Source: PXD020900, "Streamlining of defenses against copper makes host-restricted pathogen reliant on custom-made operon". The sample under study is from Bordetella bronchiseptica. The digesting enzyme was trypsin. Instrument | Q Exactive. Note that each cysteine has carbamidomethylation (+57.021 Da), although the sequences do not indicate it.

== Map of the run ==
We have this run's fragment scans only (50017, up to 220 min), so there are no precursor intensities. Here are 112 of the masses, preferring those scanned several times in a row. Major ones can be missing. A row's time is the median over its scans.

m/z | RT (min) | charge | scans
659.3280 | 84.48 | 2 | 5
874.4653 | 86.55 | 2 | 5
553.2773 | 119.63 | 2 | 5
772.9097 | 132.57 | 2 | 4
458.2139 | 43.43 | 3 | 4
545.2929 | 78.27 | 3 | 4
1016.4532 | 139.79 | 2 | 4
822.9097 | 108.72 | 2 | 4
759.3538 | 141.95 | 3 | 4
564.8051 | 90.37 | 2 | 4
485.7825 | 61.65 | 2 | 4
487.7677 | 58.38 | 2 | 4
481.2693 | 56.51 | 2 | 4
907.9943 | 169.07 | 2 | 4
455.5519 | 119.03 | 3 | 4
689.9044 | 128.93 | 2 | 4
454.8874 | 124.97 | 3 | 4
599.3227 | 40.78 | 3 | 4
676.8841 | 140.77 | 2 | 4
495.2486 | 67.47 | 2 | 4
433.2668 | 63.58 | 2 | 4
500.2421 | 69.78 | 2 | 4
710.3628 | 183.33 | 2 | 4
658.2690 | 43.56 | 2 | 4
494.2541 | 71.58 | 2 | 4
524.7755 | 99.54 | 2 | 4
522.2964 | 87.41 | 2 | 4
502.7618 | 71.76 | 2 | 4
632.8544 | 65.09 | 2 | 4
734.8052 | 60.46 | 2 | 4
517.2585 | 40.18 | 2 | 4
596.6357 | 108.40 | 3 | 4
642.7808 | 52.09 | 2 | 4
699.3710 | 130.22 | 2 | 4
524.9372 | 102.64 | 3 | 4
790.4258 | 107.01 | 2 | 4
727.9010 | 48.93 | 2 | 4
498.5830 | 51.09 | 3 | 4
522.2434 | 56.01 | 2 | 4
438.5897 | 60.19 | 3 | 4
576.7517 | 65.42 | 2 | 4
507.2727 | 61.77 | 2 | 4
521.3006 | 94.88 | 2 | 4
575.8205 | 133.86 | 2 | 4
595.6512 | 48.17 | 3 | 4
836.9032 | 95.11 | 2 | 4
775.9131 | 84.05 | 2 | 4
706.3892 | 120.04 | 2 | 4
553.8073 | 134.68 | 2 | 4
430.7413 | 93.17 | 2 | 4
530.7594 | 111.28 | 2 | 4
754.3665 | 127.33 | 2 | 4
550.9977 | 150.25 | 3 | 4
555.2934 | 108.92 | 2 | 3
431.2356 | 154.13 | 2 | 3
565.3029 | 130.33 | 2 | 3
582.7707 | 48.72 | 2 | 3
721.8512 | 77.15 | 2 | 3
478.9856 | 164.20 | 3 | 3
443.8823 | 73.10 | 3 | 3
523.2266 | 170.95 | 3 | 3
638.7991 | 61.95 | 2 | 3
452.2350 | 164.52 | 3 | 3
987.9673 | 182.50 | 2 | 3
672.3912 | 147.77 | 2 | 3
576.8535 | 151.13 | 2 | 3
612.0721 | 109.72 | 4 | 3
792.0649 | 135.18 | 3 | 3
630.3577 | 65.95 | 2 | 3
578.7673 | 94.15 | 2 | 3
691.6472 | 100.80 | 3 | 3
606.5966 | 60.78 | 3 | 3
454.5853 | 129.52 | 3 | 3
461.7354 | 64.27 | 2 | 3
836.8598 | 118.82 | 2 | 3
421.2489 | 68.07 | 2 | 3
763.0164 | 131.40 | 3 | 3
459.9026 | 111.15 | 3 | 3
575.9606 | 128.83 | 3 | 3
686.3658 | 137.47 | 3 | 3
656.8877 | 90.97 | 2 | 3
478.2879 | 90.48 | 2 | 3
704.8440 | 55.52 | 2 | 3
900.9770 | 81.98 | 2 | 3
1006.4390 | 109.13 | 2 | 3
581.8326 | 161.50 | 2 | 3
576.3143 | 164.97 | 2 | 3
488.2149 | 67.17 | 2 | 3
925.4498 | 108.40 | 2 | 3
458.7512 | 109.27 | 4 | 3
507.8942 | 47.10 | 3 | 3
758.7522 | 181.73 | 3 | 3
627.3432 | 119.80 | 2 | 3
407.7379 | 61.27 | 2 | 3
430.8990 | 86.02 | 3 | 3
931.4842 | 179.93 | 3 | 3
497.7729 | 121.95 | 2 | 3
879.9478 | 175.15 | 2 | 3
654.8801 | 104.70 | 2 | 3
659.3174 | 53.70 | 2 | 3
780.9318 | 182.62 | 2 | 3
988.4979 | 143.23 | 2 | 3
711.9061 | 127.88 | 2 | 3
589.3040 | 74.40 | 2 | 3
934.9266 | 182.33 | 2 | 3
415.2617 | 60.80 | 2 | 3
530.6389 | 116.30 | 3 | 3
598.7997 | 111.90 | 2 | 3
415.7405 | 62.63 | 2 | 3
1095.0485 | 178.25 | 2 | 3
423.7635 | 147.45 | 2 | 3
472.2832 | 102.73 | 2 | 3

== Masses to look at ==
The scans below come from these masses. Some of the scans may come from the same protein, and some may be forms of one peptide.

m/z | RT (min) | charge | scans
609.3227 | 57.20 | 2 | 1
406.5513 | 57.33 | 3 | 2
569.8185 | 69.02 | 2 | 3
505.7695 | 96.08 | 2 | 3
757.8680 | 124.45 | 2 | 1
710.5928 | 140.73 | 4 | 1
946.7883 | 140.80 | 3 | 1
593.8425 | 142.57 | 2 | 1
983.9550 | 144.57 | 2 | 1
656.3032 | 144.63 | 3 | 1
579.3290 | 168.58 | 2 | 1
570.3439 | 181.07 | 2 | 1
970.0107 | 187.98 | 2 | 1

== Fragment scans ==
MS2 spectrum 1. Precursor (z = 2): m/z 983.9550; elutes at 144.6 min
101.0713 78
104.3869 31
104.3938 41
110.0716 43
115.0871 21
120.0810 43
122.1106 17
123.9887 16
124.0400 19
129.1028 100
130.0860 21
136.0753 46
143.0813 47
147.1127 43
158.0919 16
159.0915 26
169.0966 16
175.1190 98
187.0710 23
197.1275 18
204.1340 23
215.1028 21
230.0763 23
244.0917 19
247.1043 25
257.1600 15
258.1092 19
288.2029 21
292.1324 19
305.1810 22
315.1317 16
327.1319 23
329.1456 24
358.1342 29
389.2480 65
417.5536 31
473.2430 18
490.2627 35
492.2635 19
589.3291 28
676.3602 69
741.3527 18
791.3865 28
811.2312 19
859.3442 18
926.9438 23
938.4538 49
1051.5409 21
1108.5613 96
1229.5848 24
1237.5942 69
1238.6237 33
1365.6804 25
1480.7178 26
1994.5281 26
Call: DNQEDKEGLFDTADTLR
Probability: 99%
Source protein: Argininosuccinate lyase (argH, Q7WJI7)
Annotated peaks:
175.1190,y1
288.2029,y2
389.2480,y3
676.3602,y6
791.3865,y7
938.4538,y8
1051.5409,y9
1108.5613,y10
1237.5942,y11
1365.6804,y12
1480.7178,y13
230.0763,b2
358.1342,b3
859.3442,b7
158.0919,y1-NH3
101.0713,Q immonium
120.0810,F immonium

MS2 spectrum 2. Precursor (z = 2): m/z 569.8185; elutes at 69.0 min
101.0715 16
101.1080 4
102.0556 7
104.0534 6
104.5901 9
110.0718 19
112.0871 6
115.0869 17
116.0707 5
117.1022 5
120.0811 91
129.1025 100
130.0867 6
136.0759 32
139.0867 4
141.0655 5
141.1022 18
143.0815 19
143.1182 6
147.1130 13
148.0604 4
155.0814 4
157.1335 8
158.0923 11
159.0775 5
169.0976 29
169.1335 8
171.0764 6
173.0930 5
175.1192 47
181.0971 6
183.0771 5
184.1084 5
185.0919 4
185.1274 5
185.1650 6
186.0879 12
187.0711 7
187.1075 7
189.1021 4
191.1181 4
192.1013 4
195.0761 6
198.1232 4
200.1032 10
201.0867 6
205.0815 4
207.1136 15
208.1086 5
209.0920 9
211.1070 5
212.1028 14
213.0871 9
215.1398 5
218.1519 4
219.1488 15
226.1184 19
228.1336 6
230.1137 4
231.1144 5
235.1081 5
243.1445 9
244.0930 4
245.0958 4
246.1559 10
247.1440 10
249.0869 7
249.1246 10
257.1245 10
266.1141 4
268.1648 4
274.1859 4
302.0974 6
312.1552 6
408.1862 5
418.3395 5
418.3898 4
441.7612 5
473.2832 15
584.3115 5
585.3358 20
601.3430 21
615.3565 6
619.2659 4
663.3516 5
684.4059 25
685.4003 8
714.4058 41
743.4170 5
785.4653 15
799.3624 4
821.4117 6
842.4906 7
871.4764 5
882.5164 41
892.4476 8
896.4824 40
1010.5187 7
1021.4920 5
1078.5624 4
Call: KNPDVPELAR
Probability: 90%
Source protein: Argininosuccinate lyase (argH, Q7WJI7)
Annotated peaks:
175.1192,y1
246.1559,y2
585.3358,y5
684.4059,y6
896.4824,y8
1010.5187,y9
243.1445,b2
158.0923,y1-NH3
226.1184,b2-NH3
101.1080,a1
102.0556,E immonium
112.0871,R-NH3 immonium

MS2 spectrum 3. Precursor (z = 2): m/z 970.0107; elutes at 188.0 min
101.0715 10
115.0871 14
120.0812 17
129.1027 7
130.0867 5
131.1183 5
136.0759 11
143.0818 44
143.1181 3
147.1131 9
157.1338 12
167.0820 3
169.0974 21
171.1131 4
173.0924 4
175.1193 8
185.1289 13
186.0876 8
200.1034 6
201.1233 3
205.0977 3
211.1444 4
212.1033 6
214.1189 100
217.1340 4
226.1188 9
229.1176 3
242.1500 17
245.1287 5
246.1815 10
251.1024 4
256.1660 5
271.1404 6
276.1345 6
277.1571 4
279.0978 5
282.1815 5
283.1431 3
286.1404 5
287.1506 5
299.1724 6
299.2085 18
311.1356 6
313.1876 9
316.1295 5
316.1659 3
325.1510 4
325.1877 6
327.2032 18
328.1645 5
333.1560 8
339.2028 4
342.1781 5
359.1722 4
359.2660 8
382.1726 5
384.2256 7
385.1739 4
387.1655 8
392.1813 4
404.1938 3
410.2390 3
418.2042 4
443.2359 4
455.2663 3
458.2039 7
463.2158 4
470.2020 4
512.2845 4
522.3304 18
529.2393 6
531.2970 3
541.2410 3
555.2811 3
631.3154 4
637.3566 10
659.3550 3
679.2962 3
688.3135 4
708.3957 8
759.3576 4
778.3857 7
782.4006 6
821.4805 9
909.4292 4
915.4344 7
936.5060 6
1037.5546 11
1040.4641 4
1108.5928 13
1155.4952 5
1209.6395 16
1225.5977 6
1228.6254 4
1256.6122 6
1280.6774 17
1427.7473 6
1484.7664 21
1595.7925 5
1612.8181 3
Call: AAALQGFATATDLADYLVK
Probability: 99%
Source protein: Argininosuccinate lyase (argH, Q7WJI7)
Annotated peaks:
147.1131,y1
246.1815,y2
359.2660,y3
522.3304,y4
637.3566,y5
708.3957,y6
821.4805,y7
936.5060,y8
1037.5546,y9
1108.5928,y10
1209.6395,y11
1280.6774,y12
1427.7473,y13
1484.7664,y14
1612.8181,y15
143.0818,b2
214.1189,b3
327.2032,b4
455.2663,b5
512.2845,b6
659.3550,b7
129.1027,y1-H2O
130.0867,y1-NH3
1595.7925,y15-NH3
115.0871,a2
299.2085,a4
157.1338,internal-AL-CO
173.0924,internal-AT
185.1289,internal-AL
186.0876,internal-QG
201.1233,internal-DL-CO
205.0977,internal-GF
229.1176,internal-DL
242.1500,internal-LQ
251.1024,internal-DY-CO
256.1660,internal-AAL
276.1345,internal-GFA
277.1571,internal-YL
279.0978,internal-DY
299.1724,internal-LQG
313.1876,internal-ALQ
333.1560,internal-QGF
384.2256,internal-AALQ
392.1813,internal-DYL
404.1938,internal-QGFA
101.0715,Q immonium
120.0812,F immonium
136.0759,Y immonium

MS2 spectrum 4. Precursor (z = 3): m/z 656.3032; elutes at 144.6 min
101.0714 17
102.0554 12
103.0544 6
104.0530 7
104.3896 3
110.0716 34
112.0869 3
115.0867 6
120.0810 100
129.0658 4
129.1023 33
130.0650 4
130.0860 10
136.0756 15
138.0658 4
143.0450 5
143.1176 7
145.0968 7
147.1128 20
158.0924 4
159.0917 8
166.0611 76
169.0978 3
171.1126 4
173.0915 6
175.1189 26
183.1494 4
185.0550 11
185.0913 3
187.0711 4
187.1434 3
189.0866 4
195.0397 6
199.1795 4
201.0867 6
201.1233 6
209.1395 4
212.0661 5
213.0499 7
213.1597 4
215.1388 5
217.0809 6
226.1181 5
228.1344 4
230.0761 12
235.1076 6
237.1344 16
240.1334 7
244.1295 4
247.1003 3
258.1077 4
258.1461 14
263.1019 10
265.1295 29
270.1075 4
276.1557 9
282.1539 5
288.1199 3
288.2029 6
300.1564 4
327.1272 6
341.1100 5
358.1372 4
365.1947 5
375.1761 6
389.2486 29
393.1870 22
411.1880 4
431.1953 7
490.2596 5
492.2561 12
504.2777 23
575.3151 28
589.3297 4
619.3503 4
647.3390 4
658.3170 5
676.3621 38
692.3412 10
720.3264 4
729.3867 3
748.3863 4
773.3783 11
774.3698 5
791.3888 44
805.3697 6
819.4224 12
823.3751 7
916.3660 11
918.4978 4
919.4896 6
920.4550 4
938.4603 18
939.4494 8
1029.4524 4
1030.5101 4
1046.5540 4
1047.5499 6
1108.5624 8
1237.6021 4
The same neutral mass as scan 1, at another charge and at about the same time. Recurring here: that scan's y1, y2, y3, y6, y7, y8, y10 and y11.
Call: DNQEDKEGLFDTADTLR
Probability: 99%
Source protein: Argininosuccinate lyase (argH, Q7WJI7)
Annotated peaks:
175.1189,y1
288.2029,y2
389.2486,y3
504.2777,y4
575.3151,y5
676.3621,y6
791.3888,y7
938.4603,y8
1108.5624,y10
1237.6021,y11
230.0761,b2
358.1372,b3
916.3660,b8
1029.4524,b9
158.0924,y1-NH3
244.1295,y4-NH3^2+
773.3783,y7-H2O
774.3698,y7-NH3
920.4550,y8-H2O
212.0661,b2-H2O
213.0499,b2-NH3
341.1100,b3-NH3
270.1075,internal-DTA-H2O
288.1199,internal-DTA
300.1564,internal-EGL
101.0714,Q immonium
102.0554,E immonium
112.0869,R-NH3 immonium
120.0810,F immonium

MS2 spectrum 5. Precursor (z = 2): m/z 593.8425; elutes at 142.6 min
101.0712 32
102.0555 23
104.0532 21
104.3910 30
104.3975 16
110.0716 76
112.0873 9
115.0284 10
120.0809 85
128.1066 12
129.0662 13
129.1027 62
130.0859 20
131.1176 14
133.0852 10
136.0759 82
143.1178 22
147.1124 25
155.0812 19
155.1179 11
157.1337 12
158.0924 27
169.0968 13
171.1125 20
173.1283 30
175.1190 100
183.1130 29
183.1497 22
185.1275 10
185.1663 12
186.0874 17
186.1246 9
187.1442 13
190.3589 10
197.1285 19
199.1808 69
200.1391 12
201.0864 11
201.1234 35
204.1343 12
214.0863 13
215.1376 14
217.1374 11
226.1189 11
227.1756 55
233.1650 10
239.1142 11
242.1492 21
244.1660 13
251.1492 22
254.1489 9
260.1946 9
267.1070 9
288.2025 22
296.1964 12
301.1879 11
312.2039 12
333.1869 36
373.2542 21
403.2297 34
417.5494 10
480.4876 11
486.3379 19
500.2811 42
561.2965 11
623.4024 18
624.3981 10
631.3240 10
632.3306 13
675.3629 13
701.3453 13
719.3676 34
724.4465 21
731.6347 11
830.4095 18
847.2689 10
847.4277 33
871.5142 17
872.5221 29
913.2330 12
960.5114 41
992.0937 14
Call: ILLQSALDASR
Probability: 99%
Source protein: DNA-binding transcriptional regulator NtrC (ntrC, A0ABR4RMN9)
Annotated peaks:
175.1190,y1
333.1869,y3
561.2965,y5
632.3306,y6
719.3676,y7
847.4277,y8
960.5114,y9
227.1756,b2
158.0924,y1-NH3
199.1808,a2
101.0712,Q immonium
112.0873,R-NH3 immonium

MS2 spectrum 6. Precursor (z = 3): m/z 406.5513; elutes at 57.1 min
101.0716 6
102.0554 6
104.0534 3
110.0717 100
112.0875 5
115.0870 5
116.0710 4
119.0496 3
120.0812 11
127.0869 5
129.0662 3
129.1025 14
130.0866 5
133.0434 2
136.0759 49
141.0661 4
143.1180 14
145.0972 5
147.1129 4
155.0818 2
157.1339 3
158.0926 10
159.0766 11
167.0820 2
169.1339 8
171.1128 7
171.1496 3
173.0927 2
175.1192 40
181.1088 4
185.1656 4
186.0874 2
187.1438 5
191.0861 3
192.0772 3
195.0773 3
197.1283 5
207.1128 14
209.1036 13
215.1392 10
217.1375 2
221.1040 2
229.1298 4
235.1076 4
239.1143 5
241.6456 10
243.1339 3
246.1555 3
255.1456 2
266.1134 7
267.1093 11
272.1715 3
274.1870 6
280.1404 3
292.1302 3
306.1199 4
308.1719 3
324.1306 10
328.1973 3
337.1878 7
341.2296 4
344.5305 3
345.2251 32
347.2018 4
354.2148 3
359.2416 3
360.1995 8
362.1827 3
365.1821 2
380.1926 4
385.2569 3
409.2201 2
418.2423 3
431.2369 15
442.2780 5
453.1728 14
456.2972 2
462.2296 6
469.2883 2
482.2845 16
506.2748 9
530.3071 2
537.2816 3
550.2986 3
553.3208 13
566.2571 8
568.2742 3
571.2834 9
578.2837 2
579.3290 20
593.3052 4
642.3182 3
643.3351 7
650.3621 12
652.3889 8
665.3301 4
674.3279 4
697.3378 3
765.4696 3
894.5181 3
Call: DAHEIVAHAVR
Probability: 99%
Source protein: Argininosuccinate lyase (argH, Q7WJI7)
Annotated peaks:
175.1192,y1
274.1870,y2
345.2251,y3
482.2845,y4
241.6456,y4^2+
553.3208,y5
652.3889,y6
765.4696,y7
894.5181,y8
344.5305,y9^3+
324.1306,b3
453.1728,b4
566.2571,b5
665.3301,b6
158.0926,y1-NH3
328.1973,y3-NH3
306.1199,b3-H2O
159.0766,a2
280.1404,internal-AHA
308.1719,internal-VAH
362.1827,internal-HEI-H2O
380.1926,internal-HEI
102.0554,E immonium
110.0717,H immonium
112.0875,R-NH3 immonium

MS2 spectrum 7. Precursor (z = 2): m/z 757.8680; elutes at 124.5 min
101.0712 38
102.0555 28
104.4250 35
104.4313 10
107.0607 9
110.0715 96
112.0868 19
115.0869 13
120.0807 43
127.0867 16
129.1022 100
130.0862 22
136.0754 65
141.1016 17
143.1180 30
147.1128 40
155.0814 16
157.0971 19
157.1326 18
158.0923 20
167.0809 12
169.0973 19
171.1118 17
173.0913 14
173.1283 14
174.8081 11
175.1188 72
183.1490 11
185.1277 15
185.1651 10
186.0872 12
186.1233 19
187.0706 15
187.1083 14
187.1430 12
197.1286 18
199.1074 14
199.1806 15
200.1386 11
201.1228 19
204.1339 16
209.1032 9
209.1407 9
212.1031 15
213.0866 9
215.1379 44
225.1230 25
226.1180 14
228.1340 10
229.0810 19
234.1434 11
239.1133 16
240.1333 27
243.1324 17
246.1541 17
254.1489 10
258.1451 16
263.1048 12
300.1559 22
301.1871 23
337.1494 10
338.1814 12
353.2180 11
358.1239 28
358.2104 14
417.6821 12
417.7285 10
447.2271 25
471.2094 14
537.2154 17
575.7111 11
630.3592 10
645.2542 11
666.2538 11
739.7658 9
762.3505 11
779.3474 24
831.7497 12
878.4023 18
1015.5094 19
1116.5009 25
Call: not identified

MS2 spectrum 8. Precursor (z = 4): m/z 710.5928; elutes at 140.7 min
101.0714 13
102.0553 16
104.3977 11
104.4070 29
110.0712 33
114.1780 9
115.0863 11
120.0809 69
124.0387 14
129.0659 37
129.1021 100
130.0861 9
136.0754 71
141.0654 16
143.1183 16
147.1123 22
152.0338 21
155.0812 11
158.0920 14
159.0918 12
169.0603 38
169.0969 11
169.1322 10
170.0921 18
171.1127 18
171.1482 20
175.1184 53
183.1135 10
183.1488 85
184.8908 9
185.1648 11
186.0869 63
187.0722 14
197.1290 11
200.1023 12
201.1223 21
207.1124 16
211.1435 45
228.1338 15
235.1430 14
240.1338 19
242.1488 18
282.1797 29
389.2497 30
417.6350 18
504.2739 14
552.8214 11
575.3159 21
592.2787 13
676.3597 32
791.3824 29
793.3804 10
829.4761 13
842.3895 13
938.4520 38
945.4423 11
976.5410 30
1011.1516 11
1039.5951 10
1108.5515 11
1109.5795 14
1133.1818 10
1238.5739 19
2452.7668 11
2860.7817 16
Call: GQPLAYNKDNQEDKEGLFDTADTLR as its M+1 isotope
Probability: 65%
Other contenders: GQPLAYN[+0.9840]KDNQEDKEGLFDTADTLR, probability 10%; GQPLAYNKDN[+0.9840]QEDKEGLFDTADTLR, probability 10%; something else, probability 15%
The 1 Da shift has two readings: isotope or deamidation.
Source protein: Argininosuccinate lyase (argH, Q7WJI7)
Annotated peaks for the first candidate:
175.1184,y1
389.2497,y3
504.2739,y4
575.3159,y5
676.3597,y6
791.3824,y7
938.4520,y8
1108.5515,y10
186.0869,b2
169.0603,b2-NH3
158.0920,a2
282.1797,internal-PLA
101.0714,Q immonium
102.0553,E immonium
120.0809,F immonium
136.0754,Y immonium

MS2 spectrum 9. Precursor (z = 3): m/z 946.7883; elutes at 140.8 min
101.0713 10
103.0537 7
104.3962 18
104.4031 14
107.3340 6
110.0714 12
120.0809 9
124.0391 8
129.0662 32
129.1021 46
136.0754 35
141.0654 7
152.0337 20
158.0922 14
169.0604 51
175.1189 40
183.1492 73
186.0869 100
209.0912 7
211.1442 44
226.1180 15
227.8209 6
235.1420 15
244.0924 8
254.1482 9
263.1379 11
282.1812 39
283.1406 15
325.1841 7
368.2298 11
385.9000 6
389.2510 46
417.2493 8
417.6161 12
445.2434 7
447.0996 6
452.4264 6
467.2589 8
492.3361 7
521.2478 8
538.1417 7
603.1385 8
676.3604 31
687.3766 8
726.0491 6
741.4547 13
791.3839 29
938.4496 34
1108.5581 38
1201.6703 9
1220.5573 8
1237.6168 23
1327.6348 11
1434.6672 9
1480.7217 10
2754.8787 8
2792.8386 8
Relative to scan 1, this peptide measures about 871.45 Da heavier. Recurring here: that scan's y1, y3, y6, y7, y8, y10, y11 and y13.
Call: GQPLAYNKDNQEDKEGLFDTADTLR
Probability: 90%
Source protein: Argininosuccinate lyase (argH, Q7WJI7)
Annotated peaks:
175.1189,y1
389.2510,y3
676.3604,y6
791.3839,y7
938.4496,y8
1108.5581,y10
1237.6168,y11
1480.7217,y13
186.0869,b2
283.1406,b3
467.2589,b5
1220.5573,y11-NH3
169.0604,b2-NH3
158.0922,a2
183.1492,internal-PL-CO
211.1442,internal-PL
226.1180,internal-QP
282.1812,internal-PLA
445.2434,internal-PLAY
687.3766,internal-PLAYNK
101.0713,Q immonium
120.0809,F immonium
136.0754,Y immonium

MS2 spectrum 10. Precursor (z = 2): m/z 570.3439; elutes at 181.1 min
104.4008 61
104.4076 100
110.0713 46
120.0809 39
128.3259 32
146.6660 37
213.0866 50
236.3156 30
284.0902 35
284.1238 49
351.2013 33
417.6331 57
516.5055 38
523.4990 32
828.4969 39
Call: LTPDALAVLAR
Probability: 60%
Other contenders: something else, probability 40%
Source protein: DNA-binding transcriptional regulator NtrC (ntrC, A0ABR4RMN9), if the peptide is right
Annotated peaks:
828.4969,y8

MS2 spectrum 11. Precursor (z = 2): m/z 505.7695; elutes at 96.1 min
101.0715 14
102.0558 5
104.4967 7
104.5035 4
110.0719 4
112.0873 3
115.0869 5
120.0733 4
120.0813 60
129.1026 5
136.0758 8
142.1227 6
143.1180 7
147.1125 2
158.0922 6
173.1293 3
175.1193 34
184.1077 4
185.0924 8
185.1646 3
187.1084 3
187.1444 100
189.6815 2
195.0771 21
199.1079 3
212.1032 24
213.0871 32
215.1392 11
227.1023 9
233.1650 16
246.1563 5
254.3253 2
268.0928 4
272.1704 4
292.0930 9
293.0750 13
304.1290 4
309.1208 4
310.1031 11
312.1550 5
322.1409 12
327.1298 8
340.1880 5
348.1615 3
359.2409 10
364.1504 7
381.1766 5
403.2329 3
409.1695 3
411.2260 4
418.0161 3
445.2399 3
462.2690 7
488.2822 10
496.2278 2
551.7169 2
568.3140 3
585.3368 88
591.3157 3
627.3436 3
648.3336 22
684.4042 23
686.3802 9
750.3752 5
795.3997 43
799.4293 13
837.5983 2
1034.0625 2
Relative to scan 2, the neutral mass is about 128.10 Da lighter. The peaks in common include that scan's y1, y2, y5 and y6.
Call: NPDVPELAR
Probability: 99%
Source protein: Argininosuccinate lyase (argH, Q7WJI7)
Annotated peaks:
175.1193,y1
246.1563,y2
359.2409,y3
488.2822,y4
585.3368,y5
684.4042,y6
799.4293,y7
212.1032,b2
327.1298,b3
158.0922,y1-NH3
568.3140,y5-NH3
195.0771,b2-NH3
309.1208,b3-H2O
310.1031,b3-NH3
409.1695,b4-NH3
184.1077,a2
312.1550,internal-PDV
340.1880,internal-PEL
411.2260,internal-PELA
102.0558,E immonium
112.0873,R-NH3 immonium

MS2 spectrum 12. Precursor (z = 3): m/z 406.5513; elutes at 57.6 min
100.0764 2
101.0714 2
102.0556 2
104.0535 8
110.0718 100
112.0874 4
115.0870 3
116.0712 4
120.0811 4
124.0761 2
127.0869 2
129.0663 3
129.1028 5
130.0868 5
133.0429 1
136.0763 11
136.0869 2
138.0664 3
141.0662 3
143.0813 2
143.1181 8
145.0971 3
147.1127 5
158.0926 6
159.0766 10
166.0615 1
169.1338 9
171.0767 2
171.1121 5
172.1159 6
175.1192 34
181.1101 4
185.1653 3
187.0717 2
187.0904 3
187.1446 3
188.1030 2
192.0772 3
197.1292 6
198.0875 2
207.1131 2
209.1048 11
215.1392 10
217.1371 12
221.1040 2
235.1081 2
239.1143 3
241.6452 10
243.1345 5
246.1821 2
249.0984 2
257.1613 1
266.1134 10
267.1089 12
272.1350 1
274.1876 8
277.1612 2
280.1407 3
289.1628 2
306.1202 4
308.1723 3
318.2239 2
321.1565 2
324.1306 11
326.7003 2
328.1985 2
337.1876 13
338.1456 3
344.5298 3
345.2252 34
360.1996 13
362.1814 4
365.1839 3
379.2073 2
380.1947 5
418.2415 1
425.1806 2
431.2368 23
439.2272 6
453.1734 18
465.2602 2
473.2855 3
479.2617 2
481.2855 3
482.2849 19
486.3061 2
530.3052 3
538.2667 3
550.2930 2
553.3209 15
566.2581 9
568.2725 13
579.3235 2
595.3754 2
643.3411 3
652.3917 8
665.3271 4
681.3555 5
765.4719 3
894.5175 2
The same precursor as scan 6. The peaks in common include scan 6's y3, y4, y4^2+, y5, y6, y7, y8 and y9^3+.
Call: DAHEIVAHAVR
Probability: 99%
Source protein: Argininosuccinate lyase (argH, Q7WJI7)
Annotated peaks:
175.1192,y1
274.1876,y2
345.2252,y3
482.2849,y4
241.6452,y4^2+
553.3209,y5
277.1612,y5^2+
652.3917,y6
326.7003,y6^2+
765.4719,y7
894.5175,y8
344.5298,y9^3+
187.0717,b2
324.1306,b3
453.1734,b4
566.2581,b5
665.3271,b6
158.0926,y1-NH3
257.1613,y2-NH3
328.1985,y3-NH3
465.2602,y4-NH3
306.1202,b3-H2O
159.0766,a2
425.1806,a4
538.2667,a5
143.1181,internal-VA-CO
171.1121,internal-VA
181.1101,internal-AH-CO
209.1048,internal-AH
215.1392,internal-EI-CO
239.1143,internal-HE-CO
243.1345,internal-EI
249.0984,internal-HE-H2O
267.1089,internal-HE
280.1407,internal-AHA
308.1723,internal-VAH
338.1456,internal-AHE
362.1814,internal-HEI-H2O
379.2073,internal-VAHA
380.1947,internal-HEI
479.2617,internal-HEIV
102.0556,E immonium
110.0718,H immonium
112.0874,R-NH3 immonium

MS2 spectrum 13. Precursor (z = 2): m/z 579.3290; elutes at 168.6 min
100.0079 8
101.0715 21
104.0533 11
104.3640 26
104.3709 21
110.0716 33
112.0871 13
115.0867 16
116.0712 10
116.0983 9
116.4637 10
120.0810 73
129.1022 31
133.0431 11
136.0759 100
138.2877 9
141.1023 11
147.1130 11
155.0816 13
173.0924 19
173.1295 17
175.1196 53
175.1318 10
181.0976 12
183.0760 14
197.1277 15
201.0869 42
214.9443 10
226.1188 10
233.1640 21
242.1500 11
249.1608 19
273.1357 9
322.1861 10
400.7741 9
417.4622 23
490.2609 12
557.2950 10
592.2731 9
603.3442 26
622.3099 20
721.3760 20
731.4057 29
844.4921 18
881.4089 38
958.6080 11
Call: EALLQLVSER
Probability: 99%
Source protein: FCD domain protein (L490_0083, A0ABR4RJR1)
Annotated peaks:
175.1196,y1
490.2609,y4
603.3442,y5
731.4057,y6
844.4921,y7
201.0869,b2
183.0760,b2-H2O
173.0924,a2
101.0715,Q immonium
112.0871,R-NH3 immonium

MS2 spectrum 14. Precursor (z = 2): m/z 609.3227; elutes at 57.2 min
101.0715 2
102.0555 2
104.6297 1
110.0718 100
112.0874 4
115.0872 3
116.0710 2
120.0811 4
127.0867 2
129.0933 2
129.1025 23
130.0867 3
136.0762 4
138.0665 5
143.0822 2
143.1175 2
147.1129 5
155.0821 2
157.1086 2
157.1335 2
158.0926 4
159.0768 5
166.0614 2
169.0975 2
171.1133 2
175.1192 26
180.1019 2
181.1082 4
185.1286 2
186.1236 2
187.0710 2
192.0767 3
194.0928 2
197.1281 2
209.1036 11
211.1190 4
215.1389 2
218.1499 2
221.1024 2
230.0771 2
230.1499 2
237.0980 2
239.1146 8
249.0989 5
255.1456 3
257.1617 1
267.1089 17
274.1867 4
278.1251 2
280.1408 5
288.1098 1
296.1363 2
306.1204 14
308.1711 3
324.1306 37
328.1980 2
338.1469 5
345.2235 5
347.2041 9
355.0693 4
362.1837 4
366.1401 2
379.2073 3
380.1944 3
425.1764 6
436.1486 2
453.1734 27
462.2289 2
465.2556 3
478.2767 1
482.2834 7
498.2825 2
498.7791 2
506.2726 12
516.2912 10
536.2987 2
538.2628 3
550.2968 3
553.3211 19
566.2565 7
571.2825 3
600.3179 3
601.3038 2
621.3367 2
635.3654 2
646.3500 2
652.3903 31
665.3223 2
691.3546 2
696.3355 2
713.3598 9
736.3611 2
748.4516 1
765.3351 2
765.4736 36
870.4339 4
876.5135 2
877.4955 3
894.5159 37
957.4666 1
The same neutral mass as scan 6, at another charge and at about the same time. The peaks in common include scan 6's y1, y2, y3, y4, y5, y6, y7 and y8.
Call: DAHEIVAHAVR
Probability: 99%
Source protein: Argininosuccinate lyase (argH, Q7WJI7)
Annotated peaks:
175.1192,y1
274.1867,y2
345.2235,y3
482.2834,y4
553.3211,y5
652.3903,y6
765.4736,y7
894.5159,y8
516.2912,y9^2+
187.0710,b2
324.1306,b3
453.1734,b4
566.2565,b5
665.3223,b6
736.3611,b7
157.1086,y1-H2O
158.0926,y1-NH3
257.1617,y2-NH3
328.1980,y3-NH3
465.2556,y4-NH3
536.2987,y5-NH3
635.3654,y6-NH3
748.4516,y7-NH3
876.5135,y8-H2O
877.4955,y8-NH3
306.1204,b3-H2O
159.0768,a2
296.1363,a3
425.1764,a4
538.2628,a5
600.3179,precursor-H2O^2+
143.1175,internal-VA-CO
171.1133,internal-VA
181.1082,internal-AH-CO
209.1036,internal-AH
239.1146,internal-HE-CO
249.0989,internal-HE-H2O
267.1089,internal-HE
280.1408,internal-AHA
308.1711,internal-VAH
338.1469,internal-AHE
362.1837,internal-HEI-H2O
379.2073,internal-VAHA
380.1944,internal-HEI
102.0555,E immonium
110.0718,H immonium
112.0874,R-NH3 immonium

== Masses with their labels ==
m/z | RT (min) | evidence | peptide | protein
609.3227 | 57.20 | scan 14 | DAHEIVAHAVR | argH
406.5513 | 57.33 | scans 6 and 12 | DAHEIVAHAVR | argH
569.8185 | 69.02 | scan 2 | KNPDVPELAR | argH
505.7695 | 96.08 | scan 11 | NPDVPELAR | argH
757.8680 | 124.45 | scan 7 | no label | -
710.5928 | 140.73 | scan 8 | GQPLAYNKDNQEDKEGLFDTADTLR as its M+1 isotope (uncertain) | argH
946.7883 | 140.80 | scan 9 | GQPLAYNKDNQEDKEGLFDTADTLR | argH
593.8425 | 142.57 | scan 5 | ILLQSALDASR | ntrC
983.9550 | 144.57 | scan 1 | DNQEDKEGLFDTADTLR | argH
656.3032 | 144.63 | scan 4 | DNQEDKEGLFDTADTLR | argH
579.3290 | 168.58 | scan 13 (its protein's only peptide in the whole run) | EALLQLVSER | FCD domain protein (A0ABR4RJR1) (rests on one peptide)
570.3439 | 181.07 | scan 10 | LTPDALAVLAR (uncertain) | ntrC, if the peptide is right
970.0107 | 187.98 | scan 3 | AAALQGFATATDLADYLVK | argH

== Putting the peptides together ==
- Scans 1, 2, 3, 4, 6, 8, 9, 11, 12 and 14: 6 peptides of Argininosuccinate lyase (argH, Q7WJI7). These scans cover residues 298-307, 326-350, 372-390 and 397-407 of its 473 residues.